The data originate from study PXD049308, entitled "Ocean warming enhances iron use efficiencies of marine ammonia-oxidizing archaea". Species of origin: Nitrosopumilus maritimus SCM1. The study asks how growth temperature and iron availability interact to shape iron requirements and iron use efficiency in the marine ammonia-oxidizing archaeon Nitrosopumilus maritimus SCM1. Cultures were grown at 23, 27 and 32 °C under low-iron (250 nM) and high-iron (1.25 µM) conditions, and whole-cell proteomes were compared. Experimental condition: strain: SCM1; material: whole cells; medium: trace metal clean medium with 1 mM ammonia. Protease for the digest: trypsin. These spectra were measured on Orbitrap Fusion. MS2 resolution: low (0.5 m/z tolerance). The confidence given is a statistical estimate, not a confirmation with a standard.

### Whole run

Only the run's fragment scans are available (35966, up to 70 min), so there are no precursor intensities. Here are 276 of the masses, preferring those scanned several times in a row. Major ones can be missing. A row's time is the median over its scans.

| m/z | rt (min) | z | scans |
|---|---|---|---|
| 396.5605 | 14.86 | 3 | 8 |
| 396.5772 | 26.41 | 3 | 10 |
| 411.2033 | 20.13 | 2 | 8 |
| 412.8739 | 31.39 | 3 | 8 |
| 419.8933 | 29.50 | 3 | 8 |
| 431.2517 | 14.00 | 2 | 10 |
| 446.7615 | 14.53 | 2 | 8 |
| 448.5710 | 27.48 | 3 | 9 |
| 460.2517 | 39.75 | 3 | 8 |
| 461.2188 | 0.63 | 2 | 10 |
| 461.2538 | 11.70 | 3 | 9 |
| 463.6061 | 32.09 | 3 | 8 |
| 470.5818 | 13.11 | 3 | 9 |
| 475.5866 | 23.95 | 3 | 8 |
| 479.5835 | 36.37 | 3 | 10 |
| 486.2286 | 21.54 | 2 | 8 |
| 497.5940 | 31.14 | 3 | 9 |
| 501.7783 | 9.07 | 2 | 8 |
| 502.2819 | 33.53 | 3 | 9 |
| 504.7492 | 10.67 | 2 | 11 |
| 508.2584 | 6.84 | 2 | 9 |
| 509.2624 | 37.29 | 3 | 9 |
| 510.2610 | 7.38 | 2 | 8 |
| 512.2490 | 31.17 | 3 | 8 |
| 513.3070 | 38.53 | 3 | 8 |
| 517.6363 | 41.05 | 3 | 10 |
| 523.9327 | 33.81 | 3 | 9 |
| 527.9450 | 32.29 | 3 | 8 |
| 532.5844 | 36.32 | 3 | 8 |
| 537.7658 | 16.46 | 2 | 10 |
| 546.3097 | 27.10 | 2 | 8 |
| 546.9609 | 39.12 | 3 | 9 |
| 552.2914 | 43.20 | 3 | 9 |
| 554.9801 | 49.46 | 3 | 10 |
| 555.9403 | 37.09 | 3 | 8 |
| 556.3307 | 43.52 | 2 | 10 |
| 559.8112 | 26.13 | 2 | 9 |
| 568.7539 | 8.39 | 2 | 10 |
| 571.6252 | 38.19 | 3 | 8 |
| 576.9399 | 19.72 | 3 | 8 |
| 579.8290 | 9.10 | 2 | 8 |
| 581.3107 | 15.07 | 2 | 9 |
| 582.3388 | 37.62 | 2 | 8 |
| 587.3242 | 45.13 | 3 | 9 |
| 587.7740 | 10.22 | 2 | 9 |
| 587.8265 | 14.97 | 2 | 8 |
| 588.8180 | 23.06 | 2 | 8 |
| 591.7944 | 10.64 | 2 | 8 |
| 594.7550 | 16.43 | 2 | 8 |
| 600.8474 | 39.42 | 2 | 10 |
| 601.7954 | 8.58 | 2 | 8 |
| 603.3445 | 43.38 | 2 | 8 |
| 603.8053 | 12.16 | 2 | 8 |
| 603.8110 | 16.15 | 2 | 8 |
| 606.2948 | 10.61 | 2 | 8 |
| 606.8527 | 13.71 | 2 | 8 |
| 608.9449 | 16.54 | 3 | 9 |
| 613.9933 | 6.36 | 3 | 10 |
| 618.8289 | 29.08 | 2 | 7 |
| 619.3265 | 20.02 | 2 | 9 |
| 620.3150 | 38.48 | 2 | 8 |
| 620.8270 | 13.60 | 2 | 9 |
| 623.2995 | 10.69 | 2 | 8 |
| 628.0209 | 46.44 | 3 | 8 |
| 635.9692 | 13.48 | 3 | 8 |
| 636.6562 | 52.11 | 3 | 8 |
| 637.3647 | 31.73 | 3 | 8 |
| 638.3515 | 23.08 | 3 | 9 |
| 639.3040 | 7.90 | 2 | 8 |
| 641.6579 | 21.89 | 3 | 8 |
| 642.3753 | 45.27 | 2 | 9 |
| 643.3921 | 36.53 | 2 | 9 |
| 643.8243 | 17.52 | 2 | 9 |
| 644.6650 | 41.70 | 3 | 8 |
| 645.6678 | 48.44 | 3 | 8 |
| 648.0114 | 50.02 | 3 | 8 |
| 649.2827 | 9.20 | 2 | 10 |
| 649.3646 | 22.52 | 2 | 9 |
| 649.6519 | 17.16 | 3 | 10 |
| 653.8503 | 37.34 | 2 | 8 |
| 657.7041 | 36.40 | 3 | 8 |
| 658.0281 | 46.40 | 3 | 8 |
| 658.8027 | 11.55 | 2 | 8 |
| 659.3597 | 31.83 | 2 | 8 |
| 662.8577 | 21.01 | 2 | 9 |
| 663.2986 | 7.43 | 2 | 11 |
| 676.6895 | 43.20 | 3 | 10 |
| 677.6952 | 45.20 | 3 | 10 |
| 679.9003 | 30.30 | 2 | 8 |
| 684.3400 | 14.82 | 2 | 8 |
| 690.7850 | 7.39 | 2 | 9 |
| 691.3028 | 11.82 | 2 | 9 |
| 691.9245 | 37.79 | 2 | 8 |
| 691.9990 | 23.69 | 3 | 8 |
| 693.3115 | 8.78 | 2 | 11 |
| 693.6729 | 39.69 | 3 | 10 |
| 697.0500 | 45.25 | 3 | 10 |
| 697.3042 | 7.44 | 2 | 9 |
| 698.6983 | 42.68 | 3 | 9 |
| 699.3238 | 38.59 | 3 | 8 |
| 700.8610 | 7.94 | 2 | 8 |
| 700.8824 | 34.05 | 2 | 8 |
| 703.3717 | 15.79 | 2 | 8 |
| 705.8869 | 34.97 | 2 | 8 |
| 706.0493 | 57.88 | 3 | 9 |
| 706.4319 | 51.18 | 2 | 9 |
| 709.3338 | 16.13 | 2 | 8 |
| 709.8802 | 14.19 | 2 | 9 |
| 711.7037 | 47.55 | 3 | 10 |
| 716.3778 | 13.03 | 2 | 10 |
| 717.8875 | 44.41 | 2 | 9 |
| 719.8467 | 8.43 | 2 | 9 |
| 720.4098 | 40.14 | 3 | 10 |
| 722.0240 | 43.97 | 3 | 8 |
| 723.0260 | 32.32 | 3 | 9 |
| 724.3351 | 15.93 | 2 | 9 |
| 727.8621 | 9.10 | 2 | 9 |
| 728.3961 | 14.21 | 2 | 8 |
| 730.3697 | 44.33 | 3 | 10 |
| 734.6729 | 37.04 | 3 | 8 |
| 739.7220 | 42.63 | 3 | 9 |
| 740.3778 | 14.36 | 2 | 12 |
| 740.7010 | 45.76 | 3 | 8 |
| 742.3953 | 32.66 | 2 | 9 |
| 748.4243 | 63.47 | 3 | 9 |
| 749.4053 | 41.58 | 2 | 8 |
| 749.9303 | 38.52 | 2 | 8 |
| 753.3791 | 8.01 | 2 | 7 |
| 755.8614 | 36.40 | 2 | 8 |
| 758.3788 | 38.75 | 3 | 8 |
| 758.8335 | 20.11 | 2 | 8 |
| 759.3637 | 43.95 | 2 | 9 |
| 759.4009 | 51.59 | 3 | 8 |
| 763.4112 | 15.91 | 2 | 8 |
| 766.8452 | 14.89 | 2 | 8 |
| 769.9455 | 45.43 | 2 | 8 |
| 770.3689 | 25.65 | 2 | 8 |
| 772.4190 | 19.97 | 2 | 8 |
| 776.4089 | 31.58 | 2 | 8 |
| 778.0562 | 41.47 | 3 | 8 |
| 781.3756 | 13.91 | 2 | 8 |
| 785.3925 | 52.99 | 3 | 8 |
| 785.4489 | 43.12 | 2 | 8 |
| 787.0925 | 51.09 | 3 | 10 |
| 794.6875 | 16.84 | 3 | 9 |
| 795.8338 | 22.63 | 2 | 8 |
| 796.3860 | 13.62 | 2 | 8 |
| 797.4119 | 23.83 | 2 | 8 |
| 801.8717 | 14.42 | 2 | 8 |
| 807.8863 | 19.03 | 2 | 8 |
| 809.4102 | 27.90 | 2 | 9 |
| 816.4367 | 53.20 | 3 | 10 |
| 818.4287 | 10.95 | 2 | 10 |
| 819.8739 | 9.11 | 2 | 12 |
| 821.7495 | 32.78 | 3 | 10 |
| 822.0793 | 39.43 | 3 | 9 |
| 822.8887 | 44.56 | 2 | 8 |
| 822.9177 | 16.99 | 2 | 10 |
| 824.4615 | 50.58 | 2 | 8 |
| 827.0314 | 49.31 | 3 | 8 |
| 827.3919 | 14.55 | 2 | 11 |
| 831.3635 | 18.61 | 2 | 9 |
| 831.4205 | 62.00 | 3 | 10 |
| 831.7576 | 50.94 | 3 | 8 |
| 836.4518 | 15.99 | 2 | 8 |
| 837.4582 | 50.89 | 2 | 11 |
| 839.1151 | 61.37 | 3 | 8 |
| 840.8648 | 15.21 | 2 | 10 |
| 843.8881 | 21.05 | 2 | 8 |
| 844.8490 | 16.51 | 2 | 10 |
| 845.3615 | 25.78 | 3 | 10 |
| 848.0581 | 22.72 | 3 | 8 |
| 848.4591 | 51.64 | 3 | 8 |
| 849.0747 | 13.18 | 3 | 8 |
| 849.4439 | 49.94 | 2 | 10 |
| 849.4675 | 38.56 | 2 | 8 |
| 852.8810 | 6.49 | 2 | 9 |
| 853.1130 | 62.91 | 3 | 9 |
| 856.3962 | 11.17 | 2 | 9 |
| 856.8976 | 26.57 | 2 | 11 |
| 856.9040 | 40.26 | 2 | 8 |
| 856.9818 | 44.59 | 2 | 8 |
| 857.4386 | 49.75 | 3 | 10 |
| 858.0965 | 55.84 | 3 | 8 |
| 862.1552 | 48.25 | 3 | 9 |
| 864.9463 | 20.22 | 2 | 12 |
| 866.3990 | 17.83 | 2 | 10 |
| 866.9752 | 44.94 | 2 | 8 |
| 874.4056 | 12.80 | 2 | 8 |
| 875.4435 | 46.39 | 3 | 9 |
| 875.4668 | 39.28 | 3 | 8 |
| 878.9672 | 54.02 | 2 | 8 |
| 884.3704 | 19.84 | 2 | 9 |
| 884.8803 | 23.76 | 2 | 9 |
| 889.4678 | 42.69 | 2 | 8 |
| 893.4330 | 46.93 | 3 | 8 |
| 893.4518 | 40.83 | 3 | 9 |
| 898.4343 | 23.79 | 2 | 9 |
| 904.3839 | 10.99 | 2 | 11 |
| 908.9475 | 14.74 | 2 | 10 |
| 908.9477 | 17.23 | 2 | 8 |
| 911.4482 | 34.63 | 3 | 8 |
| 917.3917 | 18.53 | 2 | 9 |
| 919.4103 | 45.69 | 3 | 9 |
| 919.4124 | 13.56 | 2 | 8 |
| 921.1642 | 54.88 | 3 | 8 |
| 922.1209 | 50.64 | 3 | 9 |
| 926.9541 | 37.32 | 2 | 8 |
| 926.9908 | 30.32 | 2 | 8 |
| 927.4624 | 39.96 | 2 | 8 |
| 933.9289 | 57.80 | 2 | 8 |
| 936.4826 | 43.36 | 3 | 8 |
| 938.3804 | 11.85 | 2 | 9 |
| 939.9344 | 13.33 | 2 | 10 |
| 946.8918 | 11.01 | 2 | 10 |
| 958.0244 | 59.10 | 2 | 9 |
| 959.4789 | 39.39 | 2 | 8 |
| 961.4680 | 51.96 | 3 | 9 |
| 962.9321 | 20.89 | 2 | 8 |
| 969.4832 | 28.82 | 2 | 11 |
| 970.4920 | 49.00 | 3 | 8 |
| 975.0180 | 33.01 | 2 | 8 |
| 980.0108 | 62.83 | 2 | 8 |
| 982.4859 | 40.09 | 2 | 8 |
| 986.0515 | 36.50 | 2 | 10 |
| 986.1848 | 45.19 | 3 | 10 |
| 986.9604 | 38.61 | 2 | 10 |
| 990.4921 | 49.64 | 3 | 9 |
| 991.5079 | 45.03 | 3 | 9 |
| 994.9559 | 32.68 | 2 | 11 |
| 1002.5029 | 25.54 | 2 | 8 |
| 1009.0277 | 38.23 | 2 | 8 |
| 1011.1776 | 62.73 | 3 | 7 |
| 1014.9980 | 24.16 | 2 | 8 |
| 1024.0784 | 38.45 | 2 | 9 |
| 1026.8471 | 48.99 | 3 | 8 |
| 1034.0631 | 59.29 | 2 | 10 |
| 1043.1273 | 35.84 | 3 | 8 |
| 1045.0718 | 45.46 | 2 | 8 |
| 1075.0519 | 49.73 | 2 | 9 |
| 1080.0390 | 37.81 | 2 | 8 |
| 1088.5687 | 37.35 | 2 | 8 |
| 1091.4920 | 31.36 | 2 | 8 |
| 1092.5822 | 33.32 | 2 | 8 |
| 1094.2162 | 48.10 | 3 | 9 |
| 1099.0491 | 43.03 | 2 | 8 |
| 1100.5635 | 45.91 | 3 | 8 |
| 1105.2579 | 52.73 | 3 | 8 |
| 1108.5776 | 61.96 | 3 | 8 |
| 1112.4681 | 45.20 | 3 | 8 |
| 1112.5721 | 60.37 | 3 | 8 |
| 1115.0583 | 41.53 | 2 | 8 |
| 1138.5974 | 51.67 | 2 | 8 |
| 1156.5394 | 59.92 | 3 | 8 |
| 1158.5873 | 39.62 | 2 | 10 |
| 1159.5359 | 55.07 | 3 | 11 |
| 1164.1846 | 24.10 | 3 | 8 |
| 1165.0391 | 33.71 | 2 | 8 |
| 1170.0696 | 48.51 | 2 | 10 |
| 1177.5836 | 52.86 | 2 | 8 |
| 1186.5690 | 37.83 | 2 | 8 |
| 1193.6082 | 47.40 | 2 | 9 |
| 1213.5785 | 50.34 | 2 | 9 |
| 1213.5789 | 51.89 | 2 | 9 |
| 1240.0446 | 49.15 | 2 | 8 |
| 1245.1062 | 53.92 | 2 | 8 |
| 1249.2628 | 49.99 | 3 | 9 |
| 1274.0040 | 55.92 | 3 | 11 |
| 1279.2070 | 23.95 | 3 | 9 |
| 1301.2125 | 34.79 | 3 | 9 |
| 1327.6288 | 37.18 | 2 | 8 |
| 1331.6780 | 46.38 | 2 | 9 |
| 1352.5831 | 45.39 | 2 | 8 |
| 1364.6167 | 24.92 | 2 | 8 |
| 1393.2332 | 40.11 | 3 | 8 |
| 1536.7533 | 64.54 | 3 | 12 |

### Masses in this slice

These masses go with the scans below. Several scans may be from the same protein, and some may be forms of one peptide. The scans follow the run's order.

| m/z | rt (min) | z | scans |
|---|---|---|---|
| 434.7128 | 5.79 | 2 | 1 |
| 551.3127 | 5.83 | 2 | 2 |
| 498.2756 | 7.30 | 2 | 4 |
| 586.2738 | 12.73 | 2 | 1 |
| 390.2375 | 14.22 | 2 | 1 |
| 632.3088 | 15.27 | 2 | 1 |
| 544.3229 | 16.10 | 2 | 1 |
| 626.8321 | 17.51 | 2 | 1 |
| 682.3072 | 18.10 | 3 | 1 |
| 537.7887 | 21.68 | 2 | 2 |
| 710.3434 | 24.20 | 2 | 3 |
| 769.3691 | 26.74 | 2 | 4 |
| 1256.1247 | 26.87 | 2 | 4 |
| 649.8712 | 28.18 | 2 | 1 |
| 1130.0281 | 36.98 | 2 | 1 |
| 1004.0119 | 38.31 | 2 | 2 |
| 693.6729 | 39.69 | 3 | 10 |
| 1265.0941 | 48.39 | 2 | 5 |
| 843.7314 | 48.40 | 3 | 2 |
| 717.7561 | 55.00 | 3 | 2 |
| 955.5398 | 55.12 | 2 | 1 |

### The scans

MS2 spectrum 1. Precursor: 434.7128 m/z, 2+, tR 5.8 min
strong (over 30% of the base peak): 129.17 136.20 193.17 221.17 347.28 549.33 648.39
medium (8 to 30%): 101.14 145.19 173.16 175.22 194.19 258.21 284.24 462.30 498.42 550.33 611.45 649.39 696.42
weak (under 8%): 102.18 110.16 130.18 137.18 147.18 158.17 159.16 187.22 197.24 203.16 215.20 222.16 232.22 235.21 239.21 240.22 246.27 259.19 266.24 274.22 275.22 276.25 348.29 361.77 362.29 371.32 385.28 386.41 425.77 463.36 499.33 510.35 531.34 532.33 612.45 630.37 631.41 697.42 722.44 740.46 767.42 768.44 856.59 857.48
Peak identities: immonium Y 136.20, y1-NH3 158.17, y1 175.22, a2 193.17, b2-H2O 203.16, b2 221.17, y2-H2O 258.21, y5++ 275.22, y2 276.25, y3 347.28, precursor-H2O++ 425.77, y4 462.30, y4 13C 463.36, y5-H2O 531.34, y5-NH3 532.33, y5 549.33, y5 13C 550.33, y6-H2O 630.37, y6 648.39, y6 13C 649.39
Match: GYVSDATR
Conf.: 99%
Alternatives: none in contention
Source protein: Peptidase M24 (Nmar_1724, A9A2U3)

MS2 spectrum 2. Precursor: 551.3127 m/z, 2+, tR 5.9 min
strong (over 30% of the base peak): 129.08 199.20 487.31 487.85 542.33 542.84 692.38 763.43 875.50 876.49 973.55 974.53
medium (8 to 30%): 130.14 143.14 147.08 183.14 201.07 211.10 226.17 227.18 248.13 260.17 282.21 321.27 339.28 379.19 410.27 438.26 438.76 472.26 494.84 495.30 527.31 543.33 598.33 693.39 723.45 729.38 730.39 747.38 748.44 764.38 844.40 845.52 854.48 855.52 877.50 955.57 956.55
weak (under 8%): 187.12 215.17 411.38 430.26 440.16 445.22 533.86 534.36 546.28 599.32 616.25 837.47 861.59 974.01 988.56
Peak identities: y1-H2O 129.08, y1 147.08, a2 199.20, y2 260.17, y7++ 438.26, y8++ 494.84, precursor-H2O++ 542.33, y6-H2O 729.38, y6 747.38, y6 13C 748.44, y7 875.50, b8 955.57, y8 988.56
Match: IIKDENEIK
Conf.: 99%
Alternatives: none in contention
Source protein: Peptidase M24 (Nmar_1724, A9A2U3)

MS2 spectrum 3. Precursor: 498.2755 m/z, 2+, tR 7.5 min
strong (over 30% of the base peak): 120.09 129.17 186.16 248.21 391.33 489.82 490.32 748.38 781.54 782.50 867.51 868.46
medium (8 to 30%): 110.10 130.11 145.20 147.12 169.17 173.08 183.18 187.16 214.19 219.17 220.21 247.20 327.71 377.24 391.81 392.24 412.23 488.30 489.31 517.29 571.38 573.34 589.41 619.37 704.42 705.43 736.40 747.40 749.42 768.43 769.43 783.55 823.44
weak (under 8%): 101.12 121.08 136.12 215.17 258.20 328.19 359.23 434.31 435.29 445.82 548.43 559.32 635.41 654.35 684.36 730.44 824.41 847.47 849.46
Peak identities: a1 101.12, y1-H2O 129.17, immonium Y 136.12, y1 147.12, y2 248.21, y3-H2O 359.23, y3 377.24, y7++ 434.31, b4-H2O 488.30, y4 490.32, y5-H2O 571.38, y5 589.41, b5 619.37, y6 704.42, y6 13C 705.43, b6-H2O 730.44, b6 748.38, b6 13C 749.42, y7 867.51, y7 13C 868.46
Match: KYDVIETK
Conf.: 99%
Alternatives: none in contention
Source protein: NAD(P)H dehydrogenase (Quinone) (Nmar_1170, A9A5R1)

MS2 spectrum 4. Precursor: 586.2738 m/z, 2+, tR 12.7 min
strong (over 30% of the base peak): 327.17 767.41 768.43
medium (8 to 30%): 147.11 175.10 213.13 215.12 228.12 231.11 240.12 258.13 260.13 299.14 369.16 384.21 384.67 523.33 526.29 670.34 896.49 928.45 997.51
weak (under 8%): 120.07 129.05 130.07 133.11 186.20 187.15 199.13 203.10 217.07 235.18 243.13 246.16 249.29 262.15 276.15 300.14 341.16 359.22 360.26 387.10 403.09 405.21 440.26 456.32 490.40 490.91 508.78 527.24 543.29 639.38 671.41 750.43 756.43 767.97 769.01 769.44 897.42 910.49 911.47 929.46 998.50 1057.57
Peak identities: immonium F 120.07, a2 147.11, b2 or y1 175.10, y2-H2O 228.12, y2 246.16, b3-H2O 258.13, b3 276.15, y3 360.26, y6++ 384.21, b4-H2O 387.10, b4 405.21, y4 523.33, y5 670.34, y5 13C 671.41, y6-NH3 750.43, y6 767.41, y7 896.49, y7 13C 897.42, y8 997.51, y8 13C 998.50
Match: SSTEPFYNAR
Conf.: 99%
Alternatives: none in contention
Source protein: Peptidase M24 (Nmar_1724, A9A2U3)

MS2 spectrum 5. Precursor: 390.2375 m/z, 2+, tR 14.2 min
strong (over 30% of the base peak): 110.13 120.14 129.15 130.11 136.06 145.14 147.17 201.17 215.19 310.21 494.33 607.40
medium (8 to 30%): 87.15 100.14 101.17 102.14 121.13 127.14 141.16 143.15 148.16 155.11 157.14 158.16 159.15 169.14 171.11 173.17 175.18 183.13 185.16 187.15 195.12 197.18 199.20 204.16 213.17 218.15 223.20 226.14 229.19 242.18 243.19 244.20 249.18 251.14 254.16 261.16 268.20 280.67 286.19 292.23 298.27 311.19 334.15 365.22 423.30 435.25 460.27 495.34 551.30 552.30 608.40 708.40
Peak identities: y1-H2O 129.15, immonium Y 136.06, a2 145.14, y1 147.17, b2-H2O 155.11, b2 173.17, b3-H2O 268.20, b3 286.19, y2-H2O 292.23, y2 310.21, y3 423.30, y4 494.33, y4 13C 495.34, y5 607.40, y5 13C 608.40, y6 708.40
Match: ATLAIYK
Conf.: 99%
Alternatives: none in contention
Source protein: 2-(3-amino-3-carboxypropyl)histidine synthase (Nmar_1563, A9A5Y1)

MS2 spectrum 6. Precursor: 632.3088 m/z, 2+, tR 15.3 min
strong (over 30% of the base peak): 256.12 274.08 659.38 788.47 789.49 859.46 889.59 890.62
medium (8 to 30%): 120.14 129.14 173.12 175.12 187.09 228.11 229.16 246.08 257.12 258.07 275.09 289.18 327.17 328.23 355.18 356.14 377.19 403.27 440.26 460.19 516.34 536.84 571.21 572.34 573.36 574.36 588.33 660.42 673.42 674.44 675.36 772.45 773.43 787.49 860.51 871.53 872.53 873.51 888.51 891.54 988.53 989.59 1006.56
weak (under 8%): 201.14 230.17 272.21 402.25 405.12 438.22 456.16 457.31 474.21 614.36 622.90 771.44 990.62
Peak identities: immonium F 120.14, y1 175.12, b2 187.09, b3 258.07, a4 377.19, b4 405.12, y4 460.19, b5-H2O 474.21, y5 588.33, y6 659.38, y6 13C 660.42, y7 772.45, y7 13C 773.43, b8-NH3 787.49, y8 859.46, y8 13C 860.51, y9-H2O 988.53, y9 1006.56
Match: ADAFSIAQNNGR
Conf.: 99%
Alternatives: none in contention
Source protein: Histidine triad (HIT) protein (Nmar_0883, A9A268)

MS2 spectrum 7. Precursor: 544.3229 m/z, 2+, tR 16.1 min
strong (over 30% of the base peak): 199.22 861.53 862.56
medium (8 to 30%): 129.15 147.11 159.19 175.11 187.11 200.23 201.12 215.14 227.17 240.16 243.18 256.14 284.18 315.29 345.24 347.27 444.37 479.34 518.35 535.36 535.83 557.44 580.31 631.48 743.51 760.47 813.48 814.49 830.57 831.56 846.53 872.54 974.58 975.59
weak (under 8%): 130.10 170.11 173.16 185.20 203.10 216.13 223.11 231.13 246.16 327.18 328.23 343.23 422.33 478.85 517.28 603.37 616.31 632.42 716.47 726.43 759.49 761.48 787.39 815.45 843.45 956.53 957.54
Peak identities: y1-H2O 129.15, y1 147.11, a2 199.22, b2 227.17, y2 246.16, b3 328.23, y3 347.27, y9-H2O++ 478.85, y5 517.28, precursor-H2O++ 535.36, y6 631.48, y6 13C 632.42, y7 760.47, y7 13C 761.48, y8-H2O 843.45, y8 861.53, y8 13C 862.56, y9-H2O 956.53, y9-NH3 957.54, y9 974.58
Match: ILTENGITVK
Conf.: 99%
Alternatives: none in contention
Source protein: 2-(3-amino-3-carboxypropyl)histidine synthase (Nmar_1563, A9A5Y1)

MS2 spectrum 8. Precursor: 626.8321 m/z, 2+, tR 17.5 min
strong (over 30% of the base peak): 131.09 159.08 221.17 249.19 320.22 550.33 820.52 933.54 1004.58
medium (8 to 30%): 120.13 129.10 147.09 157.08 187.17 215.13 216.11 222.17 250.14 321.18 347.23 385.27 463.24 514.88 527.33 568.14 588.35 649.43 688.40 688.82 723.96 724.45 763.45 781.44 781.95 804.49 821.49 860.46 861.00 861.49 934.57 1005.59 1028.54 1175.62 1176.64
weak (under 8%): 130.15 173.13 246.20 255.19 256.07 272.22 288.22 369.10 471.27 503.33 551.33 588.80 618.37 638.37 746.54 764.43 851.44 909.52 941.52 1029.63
Peak identities: immonium F 120.13, y1-H2O 129.10, y1 147.09, a2 221.17, b2 249.19, b3 320.22, y4 463.24, y5 550.33, y5 13C 551.33, y6 649.43, y7-NH3 746.54, y7 763.45, y7 13C 764.43, y8 820.52, y8 13C 821.49, b9-NH3 860.46, y9 933.54, y9 13C 934.57, y10 1004.58, b10 1005.59
Match: TFAIGNVSSQTK
Conf.: 99%
Alternatives: none in contention
Source protein: Peptidase M24 (Nmar_1724, A9A2U3)

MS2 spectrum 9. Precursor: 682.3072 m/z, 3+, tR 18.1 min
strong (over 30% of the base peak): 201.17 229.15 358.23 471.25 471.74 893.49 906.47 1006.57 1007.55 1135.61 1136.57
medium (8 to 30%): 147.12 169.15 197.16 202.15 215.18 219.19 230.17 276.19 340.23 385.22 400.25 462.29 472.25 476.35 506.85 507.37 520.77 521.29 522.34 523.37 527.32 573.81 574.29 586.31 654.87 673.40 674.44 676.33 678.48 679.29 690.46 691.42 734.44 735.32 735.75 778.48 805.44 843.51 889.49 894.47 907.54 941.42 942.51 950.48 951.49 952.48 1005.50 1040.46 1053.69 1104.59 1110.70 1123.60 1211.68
Peak identities: y1 147.12, y2 276.19, b6++ 340.23, y3-NH3 358.23, b8++ 471.25, b9++ 520.77, y6-NH3 673.40, b12++ 678.48, b6 679.29, y6 690.46, y6 13C 691.42, b13++ 735.75, y7 805.44, y8-NH3 889.49, y8 906.47, y8 13C 907.54, b8 941.42, y9 1005.50, b9 1040.46, y10 1104.59
Match: DGHTMHFDVVTDNSNVEK
Conf.: 99%
Alternatives: none in contention
Source protein: DUF2024 domain-containing protein (Nmar_1575, A9A5Z3)

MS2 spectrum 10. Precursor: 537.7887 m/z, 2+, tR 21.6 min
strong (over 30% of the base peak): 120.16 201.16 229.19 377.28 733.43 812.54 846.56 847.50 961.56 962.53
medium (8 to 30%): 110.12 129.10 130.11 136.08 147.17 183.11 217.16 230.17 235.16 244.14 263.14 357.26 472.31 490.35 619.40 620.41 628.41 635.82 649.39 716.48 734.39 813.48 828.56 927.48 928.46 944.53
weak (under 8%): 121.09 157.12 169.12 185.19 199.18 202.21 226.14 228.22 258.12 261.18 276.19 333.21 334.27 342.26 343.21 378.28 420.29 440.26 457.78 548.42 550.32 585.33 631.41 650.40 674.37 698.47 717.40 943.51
Peak identities: y1-H2O 129.10, y1 147.17, a2 201.16, b2 229.19, y2-H2O 258.12, y2 276.19, b3 342.26, y3 377.28, y3 13C 378.28, y4-H2O or y8-H2O++ 472.31, y4 490.35, b5 585.33, y5 619.40, y5 13C 620.41, b6 698.47, y6-NH3 716.48, y6-NH3 13C 717.40, y6 733.43, y6 13C 734.39, y7-H2O 828.56, y7 846.56, y7 13C 847.50, y8-H2O 943.51, y8-NH3 944.53, y8 961.56, y8 13C 962.53
Match: IDLNEITEK
Conf.: 99%
Alternatives: none in contention
Source protein: TATA-box-binding protein (tbp, A9A4W1)

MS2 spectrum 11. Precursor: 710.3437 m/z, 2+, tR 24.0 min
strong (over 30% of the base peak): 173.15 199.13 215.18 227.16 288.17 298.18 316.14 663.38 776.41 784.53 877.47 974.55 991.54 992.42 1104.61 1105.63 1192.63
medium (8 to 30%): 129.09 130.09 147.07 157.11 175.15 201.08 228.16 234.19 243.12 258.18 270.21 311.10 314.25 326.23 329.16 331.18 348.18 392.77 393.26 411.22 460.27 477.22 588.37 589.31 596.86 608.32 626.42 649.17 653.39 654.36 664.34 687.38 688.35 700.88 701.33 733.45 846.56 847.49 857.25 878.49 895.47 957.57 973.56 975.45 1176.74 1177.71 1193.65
Peak identities: y1-H2O 129.09, y1-NH3 130.09, y1 147.07, y2 234.19, a2 288.17, b2-H2O 298.18, b2 316.14, y3-NH3 331.18, y3 348.18, b3-H2O 411.22, y4-NH3 460.27, y4 477.22, b5-H2O 626.42, y6 663.38, y6 13C 664.34, precursor-H2O++ 701.33, y7 776.41, y8 877.47, y8 13C 878.49, y9 991.54, y9 13C 992.42, y10 1104.61
Match: EWLNTIGEENSK
Conf.: 99%
Alternatives: none in contention
Source protein: DUF2024 domain-containing protein (Nmar_1575, A9A5Z3)

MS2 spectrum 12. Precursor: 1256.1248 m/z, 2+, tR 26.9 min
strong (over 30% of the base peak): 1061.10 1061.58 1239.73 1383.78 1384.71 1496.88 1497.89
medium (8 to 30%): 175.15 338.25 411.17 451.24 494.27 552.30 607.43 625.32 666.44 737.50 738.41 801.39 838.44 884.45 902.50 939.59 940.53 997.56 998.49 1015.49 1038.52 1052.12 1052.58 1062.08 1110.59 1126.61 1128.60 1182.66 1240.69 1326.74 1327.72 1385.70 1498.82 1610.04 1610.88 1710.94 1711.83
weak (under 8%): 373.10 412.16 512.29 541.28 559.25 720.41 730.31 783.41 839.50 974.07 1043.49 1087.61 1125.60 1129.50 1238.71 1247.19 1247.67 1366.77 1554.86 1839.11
Peak identities: b2 or y1 175.15, y2 338.25, b4-H2O 373.10, y3 451.24, b6-H2O 541.28, y4 552.30, b6 559.25, y5 666.44, y6-NH3 720.41, b9 730.31, y6 737.50, b10-H2O 783.41, b10 801.39, y7 838.44, y7 13C 839.50, b11-H2O 884.45, b11 902.50, y8 939.59, y8 13C 940.53, b12-H2O 997.56, b12-H2O 13C 998.49, b12 1015.49, y9 1038.52, y23-H2O++ 1052.12, y23++ 1061.10, b13-H2O 1110.59, b13 1128.60, b13 13C 1129.50, y11 1182.66, y12 1239.73, y12 13C 1240.69, precursor-H2O++ 1247.19, y13 1326.74, y13 13C 1327.72, y14-NH3 1366.77, y14 1383.78, y14 13C 1384.71, y15 1496.88, y15 13C 1497.89, b19-H2O 1554.86, y16 1610.04, y16 13C 1610.88, y17 1710.94, y17 13C 1711.83, y19 1839.11
Match: SSSEPAGGGATILGSGGSVTTANTIYR
Conf.: 99%
Alternatives: none in contention
Source protein: Uncharacterized protein (Nmar_1127, A9A4P5)

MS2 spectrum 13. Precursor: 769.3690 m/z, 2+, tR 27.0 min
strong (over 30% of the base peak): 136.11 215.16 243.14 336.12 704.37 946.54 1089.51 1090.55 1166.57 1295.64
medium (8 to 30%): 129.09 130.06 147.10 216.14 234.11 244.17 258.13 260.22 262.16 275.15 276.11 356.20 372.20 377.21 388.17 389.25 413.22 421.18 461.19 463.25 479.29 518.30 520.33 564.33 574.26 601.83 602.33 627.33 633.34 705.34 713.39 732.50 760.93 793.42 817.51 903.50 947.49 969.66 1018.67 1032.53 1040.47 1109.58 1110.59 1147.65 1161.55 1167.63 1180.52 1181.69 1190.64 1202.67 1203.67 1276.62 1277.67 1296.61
Peak identities: y1-H2O 129.09, y1-NH3 130.06, immonium Y 136.11, y1 147.10, a2 215.16, b2 243.14, y2-H2O 258.13, b3 372.20, y3 389.25, y4 518.30, a5 564.33, b5-H2O 574.26, y5 633.34, y6 704.37, y6 13C 705.34, y7 817.51, y8 946.54, y8 13C 947.49, y9 1109.58, y9 13C 1110.59, y10 1166.57, y10 13C 1167.63, y11 1295.64, y11 13C 1296.61
Match: IEEGYEIADEIEK
Conf.: 99%
Alternatives: none in contention
Source protein: NAD(P)H dehydrogenase (Quinone) (Nmar_1170, A9A5R1)

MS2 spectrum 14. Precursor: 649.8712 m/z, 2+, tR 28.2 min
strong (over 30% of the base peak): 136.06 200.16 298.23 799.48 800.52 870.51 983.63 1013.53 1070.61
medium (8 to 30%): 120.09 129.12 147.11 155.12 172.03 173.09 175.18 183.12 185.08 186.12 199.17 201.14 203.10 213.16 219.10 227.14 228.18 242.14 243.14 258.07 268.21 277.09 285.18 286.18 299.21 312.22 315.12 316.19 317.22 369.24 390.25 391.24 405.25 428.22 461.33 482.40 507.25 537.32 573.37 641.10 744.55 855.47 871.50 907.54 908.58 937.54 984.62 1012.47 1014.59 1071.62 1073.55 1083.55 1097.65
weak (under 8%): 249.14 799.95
Peak identities: y1 or a2 175.18, b2-H2O 185.08, b2 203.10, b3-H2O 298.23, b3 316.19, b5-H2O 482.40, y5 573.37, precursor-H2O++ 641.10, y7 799.48, y8 870.51, y8 13C 871.50, y9 983.63, y9 13C 984.62
Match: TTIIAPELEVGR
Conf.: 99%
Alternatives: none in contention
Source protein: Peptidase M24 (Nmar_1724, A9A2U3)

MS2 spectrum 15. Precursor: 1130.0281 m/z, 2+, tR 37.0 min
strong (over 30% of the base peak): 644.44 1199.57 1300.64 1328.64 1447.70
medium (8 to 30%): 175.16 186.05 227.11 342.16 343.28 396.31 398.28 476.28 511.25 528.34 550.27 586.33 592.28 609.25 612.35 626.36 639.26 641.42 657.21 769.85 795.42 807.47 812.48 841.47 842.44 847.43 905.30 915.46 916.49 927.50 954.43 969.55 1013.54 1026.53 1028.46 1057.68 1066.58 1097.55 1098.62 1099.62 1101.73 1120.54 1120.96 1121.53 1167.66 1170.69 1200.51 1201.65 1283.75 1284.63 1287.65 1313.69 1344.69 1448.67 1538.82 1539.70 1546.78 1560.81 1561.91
Peak identities: b2 186.05, b4-NH3 396.31, y4 476.28, b5-NH3 511.25, b5 528.34, y6-H2O 626.36, y6 644.44, b8-NH3 795.42, y7 807.47, b8 812.48, y8 954.43, y9-NH3 1066.58, y19++ 1101.73, precursor-H2O++ 1120.96, b12-H2O 1287.65, y11 1300.64, y12 1447.70, y12 13C 1448.67, y13 1546.78
Match: GQLNDGQVFGC(cam)EFYPATDLK
Conf.: 99%
Alternatives: none in contention
Source protein: 2-(3-amino-3-carboxypropyl)histidine synthase (Nmar_1563, A9A5Y1)

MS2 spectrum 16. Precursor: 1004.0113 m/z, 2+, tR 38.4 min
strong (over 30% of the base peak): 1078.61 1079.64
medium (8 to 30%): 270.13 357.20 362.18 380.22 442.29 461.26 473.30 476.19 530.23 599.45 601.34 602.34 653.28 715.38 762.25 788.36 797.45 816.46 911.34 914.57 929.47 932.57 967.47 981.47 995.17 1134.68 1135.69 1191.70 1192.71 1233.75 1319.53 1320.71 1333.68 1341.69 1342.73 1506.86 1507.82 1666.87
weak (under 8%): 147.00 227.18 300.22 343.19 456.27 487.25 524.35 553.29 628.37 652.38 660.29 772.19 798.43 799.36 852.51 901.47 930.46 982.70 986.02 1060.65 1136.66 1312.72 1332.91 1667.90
Peak identities: y1 147.00, b3 270.13, a5 473.30, y4 524.35, a6 530.23, y5 652.38, a8 788.36, b8-NH3 799.36, b8 816.46, y7 852.51, a9 901.47, b9 929.47, b9 13C 930.46, y8 981.47, precursor-H2O++ 995.17, y9-H2O 1060.65, y9 1078.61, y9 13C 1079.64, y10 1191.70, y10 13C 1192.71, y11 1320.71, y13 1506.86, y13 13C 1507.82, y14 1666.87, y14 13C 1667.90
Match: LGVAC(cam)GEEIPESIQTYIK
Conf.: 99%
Alternatives: none in contention
Source protein: SAM-dependent methyltransferase (Nmar_0306, A9A418)

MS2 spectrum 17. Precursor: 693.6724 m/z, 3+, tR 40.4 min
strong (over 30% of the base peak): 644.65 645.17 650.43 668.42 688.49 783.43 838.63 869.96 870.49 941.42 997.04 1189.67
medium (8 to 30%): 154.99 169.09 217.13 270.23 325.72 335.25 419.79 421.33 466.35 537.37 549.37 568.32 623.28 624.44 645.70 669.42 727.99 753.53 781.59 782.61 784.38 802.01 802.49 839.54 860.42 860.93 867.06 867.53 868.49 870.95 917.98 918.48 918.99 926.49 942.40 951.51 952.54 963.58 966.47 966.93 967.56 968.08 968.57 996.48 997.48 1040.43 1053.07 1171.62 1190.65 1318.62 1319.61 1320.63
Peak identities: a2 217.13, y3 421.33, y16+++ 644.65, y6 688.49, b6 753.53, y14++ 860.42, b15-H2O++ 870.49, y15++ 917.98, y8 963.58, y16++ 966.47, y10 1189.67, y10 13C 1190.65
Match: FPDTEYHPEQFPGLVFR
Conf.: 99%
Alternatives: none in contention
Source protein: TATA-box-binding protein (tbp, A9A4W1)

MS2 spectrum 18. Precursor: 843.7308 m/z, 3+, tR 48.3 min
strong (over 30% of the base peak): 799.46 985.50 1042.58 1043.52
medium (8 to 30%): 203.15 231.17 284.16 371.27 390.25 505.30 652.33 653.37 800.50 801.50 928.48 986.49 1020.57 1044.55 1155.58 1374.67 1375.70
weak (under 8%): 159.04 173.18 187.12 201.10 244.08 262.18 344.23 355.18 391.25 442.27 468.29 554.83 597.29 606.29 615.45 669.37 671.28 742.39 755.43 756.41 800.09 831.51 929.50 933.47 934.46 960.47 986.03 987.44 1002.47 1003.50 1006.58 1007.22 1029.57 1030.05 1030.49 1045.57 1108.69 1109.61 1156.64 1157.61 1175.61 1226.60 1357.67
Peak identities: immonium W 159.04, a2 203.15, b2 231.17, y2 262.18, b3 344.23, y4 390.25, y4 13C 391.25, y5 505.30, b6-H2O 615.45, y6 652.33, y6 13C 653.37, y13++ 671.28, y15++ 755.43, y7 799.46, y8 928.48, y8 13C 929.50, b8 933.47, y9 985.50, b9-H2O 1002.47, b9 1020.57, y10 1042.58, y10 13C 1043.52, y11 1155.58, y11 13C 1156.64, y12 1226.60, b13-NH3 1357.67, b13 1374.67
Match: VMLSTTWNSPADALGGEFFDGASR
Conf.: 99%
Alternatives: none in contention
Source protein: NAD(P)H dehydrogenase (Quinone) (Nmar_1170, A9A5R1)

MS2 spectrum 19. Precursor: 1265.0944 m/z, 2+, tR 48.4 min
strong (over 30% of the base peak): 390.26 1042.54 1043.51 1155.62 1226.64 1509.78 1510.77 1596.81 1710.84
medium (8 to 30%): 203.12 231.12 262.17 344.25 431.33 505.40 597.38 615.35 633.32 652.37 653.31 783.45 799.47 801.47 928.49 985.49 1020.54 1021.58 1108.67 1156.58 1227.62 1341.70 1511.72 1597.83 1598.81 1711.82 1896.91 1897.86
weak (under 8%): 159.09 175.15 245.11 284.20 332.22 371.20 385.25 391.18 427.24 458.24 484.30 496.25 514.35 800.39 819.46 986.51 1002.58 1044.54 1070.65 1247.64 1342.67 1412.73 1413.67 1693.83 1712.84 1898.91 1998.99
The same neutral mass as scan 18, in a different charge state and at about the same time. The peaks in common include scan 18's y5, y6, y7, y8, y9, y10, y11 and y12.
Peak identities: immonium W 159.09, y1 175.15, a2 203.12, b2 231.12, y2-NH3 245.11, y2 262.17, b3 344.25, y4 390.26, y4 13C 391.18, b4 431.33, y5 505.40, b5-H2O 514.35, b6-H2O 615.35, b6 633.32, y6 652.37, y6 13C 653.31, y7 799.47, y7 13C 800.39, b7-H2O 801.47, b7 819.46, y8 928.49, y9 985.49, y9 13C 986.51, b9-H2O 1002.58, b9 1020.54, b9 13C 1021.58, y10 1042.54, y10 13C 1043.51, y11 1155.62, y11 13C 1156.58, y12 1226.64, y12 13C 1227.62, y13 1341.70, y13 13C 1342.67, y14 1412.73, y14 13C 1413.67, y15 1509.78, y15 13C 1510.77, y16 1596.81, y16 13C 1597.83, y17-NH3 1693.83, y17 1710.84, y17 13C 1711.82, y18 1896.91, y18 13C 1897.86
Match: VMLSTTWNSPADALGGEFFDGASR
Conf.: 99%
Alternatives: none in contention
Source protein: NAD(P)H dehydrogenase (Quinone) (Nmar_1170, A9A5R1)

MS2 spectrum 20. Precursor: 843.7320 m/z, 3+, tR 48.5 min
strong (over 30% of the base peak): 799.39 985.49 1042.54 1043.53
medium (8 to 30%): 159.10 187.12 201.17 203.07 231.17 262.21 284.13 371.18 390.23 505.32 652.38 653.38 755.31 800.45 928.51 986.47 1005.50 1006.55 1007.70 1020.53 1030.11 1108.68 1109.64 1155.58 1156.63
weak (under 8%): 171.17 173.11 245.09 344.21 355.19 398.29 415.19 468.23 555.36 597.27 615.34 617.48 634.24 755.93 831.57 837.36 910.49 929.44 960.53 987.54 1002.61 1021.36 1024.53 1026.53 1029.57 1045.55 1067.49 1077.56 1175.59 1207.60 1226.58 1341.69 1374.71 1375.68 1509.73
Same neutral mass as scan 19, at another charge and at about the same time. Shared peaks include that scan's y7, y8, y9, y10, y11, y12, y13 and y15.
Peak identities: immonium W 159.10, b2 231.17, y2-NH3 245.09, y2 262.21, b3 344.21, y4 390.23, y5 505.32, b6-H2O 615.34, y6 652.38, y6 13C 653.38, y15++ 755.31, y7 799.39, y7 13C 800.45, y8-H2O 910.49, y8 928.51, y8 13C 929.44, y9 985.49, y9 13C 986.47, b9-H2O 1002.61, b9 1020.53, b9 13C 1021.36, y10-H2O 1024.53, y10 1042.54, y10 13C 1043.53, y11 1155.58, y11 13C 1156.63, y12 1226.58, y13 1341.69, b13 1374.71, b13 13C 1375.68, y15 1509.73
Match: VMLSTTWNSPADALGGEFFDGASR
Conf.: 99%
Alternatives: none in contention
Source protein: NAD(P)H dehydrogenase (Quinone) (Nmar_1170, A9A5R1)

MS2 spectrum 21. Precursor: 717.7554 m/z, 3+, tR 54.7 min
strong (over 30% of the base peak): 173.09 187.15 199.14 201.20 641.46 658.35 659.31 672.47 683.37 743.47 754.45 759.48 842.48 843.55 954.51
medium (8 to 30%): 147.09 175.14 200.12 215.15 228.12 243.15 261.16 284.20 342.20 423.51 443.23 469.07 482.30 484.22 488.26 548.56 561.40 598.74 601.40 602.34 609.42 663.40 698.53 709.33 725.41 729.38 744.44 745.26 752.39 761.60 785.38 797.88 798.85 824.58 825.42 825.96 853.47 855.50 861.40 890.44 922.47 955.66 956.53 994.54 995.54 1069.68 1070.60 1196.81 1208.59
Peak identities: y1 147.09, y2-NH3 187.15, y3-H2O 243.15, y3 261.16, y5 488.26, y6 601.40, b6 641.46, y7 672.47, y8-H2O 725.41, y8 743.47, y8 13C 744.44, b7 754.45, y9 842.48, y9 13C 843.55, b8 855.50, b9 954.51, y11 1069.68, b11 1196.81
Match: IKNDAVITVQNIVAAINLGGK
Conf.: 99%
Alternatives: none in contention
Source protein: TATA-box-binding protein (tbp, A9A4W1)

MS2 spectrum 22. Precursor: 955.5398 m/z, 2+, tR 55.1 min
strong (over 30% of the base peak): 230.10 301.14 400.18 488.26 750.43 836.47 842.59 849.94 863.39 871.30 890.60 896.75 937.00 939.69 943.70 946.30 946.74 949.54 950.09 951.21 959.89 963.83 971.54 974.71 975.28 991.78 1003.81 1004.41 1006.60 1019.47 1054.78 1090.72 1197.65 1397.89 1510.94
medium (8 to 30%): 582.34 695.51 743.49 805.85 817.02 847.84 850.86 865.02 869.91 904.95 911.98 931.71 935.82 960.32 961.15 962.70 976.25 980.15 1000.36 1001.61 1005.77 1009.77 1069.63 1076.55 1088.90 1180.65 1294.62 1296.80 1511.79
Against scan 21, this peptide measures about 241.18 Da lighter. The peaks in common include that scan's y5, y8, y9 and y11. Shifted by that mass: that scan's b6 to 400.18 (b4 here).
Peak identities: b2 230.10, b3 301.14, b4 400.18, y5 488.26, b7-H2O 695.51, y8 743.49, y16++ 805.85, y9 842.59, precursor-H2O++ 946.74, y11 1069.63, y12-NH3 1180.65, y12 1197.65, y13 1296.80, y14 1397.89, y15 1510.94, y15 13C 1511.79
Match: NDAVITVQNIVAAINLGGK
Conf.: 99%
Alternatives: none in contention
Source protein: TATA-box-binding protein (tbp, A9A4W1)

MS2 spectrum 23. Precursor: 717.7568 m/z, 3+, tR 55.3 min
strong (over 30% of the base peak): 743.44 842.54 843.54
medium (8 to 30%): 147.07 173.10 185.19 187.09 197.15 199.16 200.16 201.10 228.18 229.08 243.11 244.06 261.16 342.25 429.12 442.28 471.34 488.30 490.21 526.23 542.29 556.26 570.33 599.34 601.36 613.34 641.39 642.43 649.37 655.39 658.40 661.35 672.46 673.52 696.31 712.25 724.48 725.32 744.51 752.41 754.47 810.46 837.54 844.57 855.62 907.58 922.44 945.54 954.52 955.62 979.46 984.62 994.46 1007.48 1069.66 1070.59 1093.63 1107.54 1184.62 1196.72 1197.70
Same precursor as scan 21. The peaks in common include scan 21's y1, y3, y5, y6, y7, y8, y9 and y11.
Peak identities: y1 147.07, y2-NH3 187.09, y3 261.16, b4 471.34, y5 488.30, b5 542.29, y6 601.36, b6 641.39, b6 13C 642.43, y13++ 649.37, b12++ or y7-NH3 655.39, y7 672.46, y7 13C 673.52, y8 743.44, y8 13C 744.51, b7 754.47, b8-H2O 837.54, y9 842.54, y9 13C 843.54, b8 855.62, b9 954.52, y10 955.62, y11 1069.66, y11 13C 1070.59, b11 1196.72, y12 1197.70
Match: IKNDAVITVQNIVAAINLGGK
Conf.: 99%
Alternatives: none in contention
Source protein: TATA-box-binding protein (tbp, A9A4W1)

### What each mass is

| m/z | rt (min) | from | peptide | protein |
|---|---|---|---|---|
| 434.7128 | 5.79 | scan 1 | GYVSDATR | Peptidase M24 (A9A2U3) |
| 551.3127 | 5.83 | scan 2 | IIKDENEIK | Peptidase M24 (A9A2U3) |
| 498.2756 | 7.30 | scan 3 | KYDVIETK | NAD(P)H dehydrogenase (Quinone) (A9A5R1) |
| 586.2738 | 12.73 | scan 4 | SSTEPFYNAR | Peptidase M24 (A9A2U3) |
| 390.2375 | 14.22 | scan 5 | ATLAIYK | 2-(3-amino-3-carboxypropyl)histidine synthase (A9A5Y1) |
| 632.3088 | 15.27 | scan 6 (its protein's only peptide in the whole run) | ADAFSIAQNNGR | Histidine triad (HIT) protein (A9A268) (rests on one peptide) |
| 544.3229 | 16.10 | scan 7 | ILTENGITVK | 2-(3-amino-3-carboxypropyl)histidine synthase (A9A5Y1) |
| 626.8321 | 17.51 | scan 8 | TFAIGNVSSQTK | Peptidase M24 (A9A2U3) |
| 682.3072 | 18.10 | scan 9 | DGHTMHFDVVTDNSNVEK | DUF2024 domain-containing protein (A9A5Z3) |
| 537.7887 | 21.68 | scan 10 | IDLNEITEK | tbp |
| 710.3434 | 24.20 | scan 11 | EWLNTIGEENSK | DUF2024 domain-containing protein (A9A5Z3) |
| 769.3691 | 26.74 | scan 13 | IEEGYEIADEIEK | NAD(P)H dehydrogenase (Quinone) (A9A5R1) |
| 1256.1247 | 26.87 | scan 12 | SSSEPAGGGATILGSGGSVTTANTIYR | Uncharacterized protein (A9A4P5) |
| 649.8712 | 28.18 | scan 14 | TTIIAPELEVGR | Peptidase M24 (A9A2U3) |
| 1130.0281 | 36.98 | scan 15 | GQLNDGQVFGC(cam)EFYPATDLK | 2-(3-amino-3-carboxypropyl)histidine synthase (A9A5Y1) |
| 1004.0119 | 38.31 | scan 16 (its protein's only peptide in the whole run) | LGVAC(cam)GEEIPESIQTYIK | SAM-dependent methyltransferase (A9A418) (rests on one peptide) |
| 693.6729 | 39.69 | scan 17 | FPDTEYHPEQFPGLVFR | tbp |
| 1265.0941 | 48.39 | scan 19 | VMLSTTWNSPADALGGEFFDGASR | NAD(P)H dehydrogenase (Quinone) (A9A5R1) |
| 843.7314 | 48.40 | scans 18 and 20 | VMLSTTWNSPADALGGEFFDGASR | NAD(P)H dehydrogenase (Quinone) (A9A5R1) |
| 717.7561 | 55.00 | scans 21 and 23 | IKNDAVITVQNIVAAINLGGK | tbp |
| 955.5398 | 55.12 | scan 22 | NDAVITVQNIVAAINLGGK | tbp |

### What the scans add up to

- Scans 1, 2, 4, 8 and 14: 5 peptides of Peptidase M24 (Nmar_1724, A9A2U3). These scans cover residues 48-59, 113-131 and 221-240 of its 354 residues.
- Scans 3, 13, 18, 19 and 20: 3 peptides of NAD(P)H dehydrogenase (Quinone) (Nmar_1170, A9A5R1). These scans cover residues 35-55 and 109-132 of its 181 residues.
- Scans 5, 7 and 15: 3 peptides of 2-(3-amino-3-carboxypropyl)histidine synthase (Nmar_1563, A9A5Y1). These scans cover residues 135-144, 150-169 and 220-226 of its 331 residues.
- Scans 9 and 11: 2 peptides of DUF2024 domain-containing protein (Nmar_1575, A9A5Z3). These scans cover residues 14-31 and 38-49 of its 86 residues.
- Scans 10, 17, 21, 22 and 23: 4 peptides of TATA-box-binding protein (tbp, A9A4W1). These scans cover residues 23-48 and 93-113 of its 187 residues.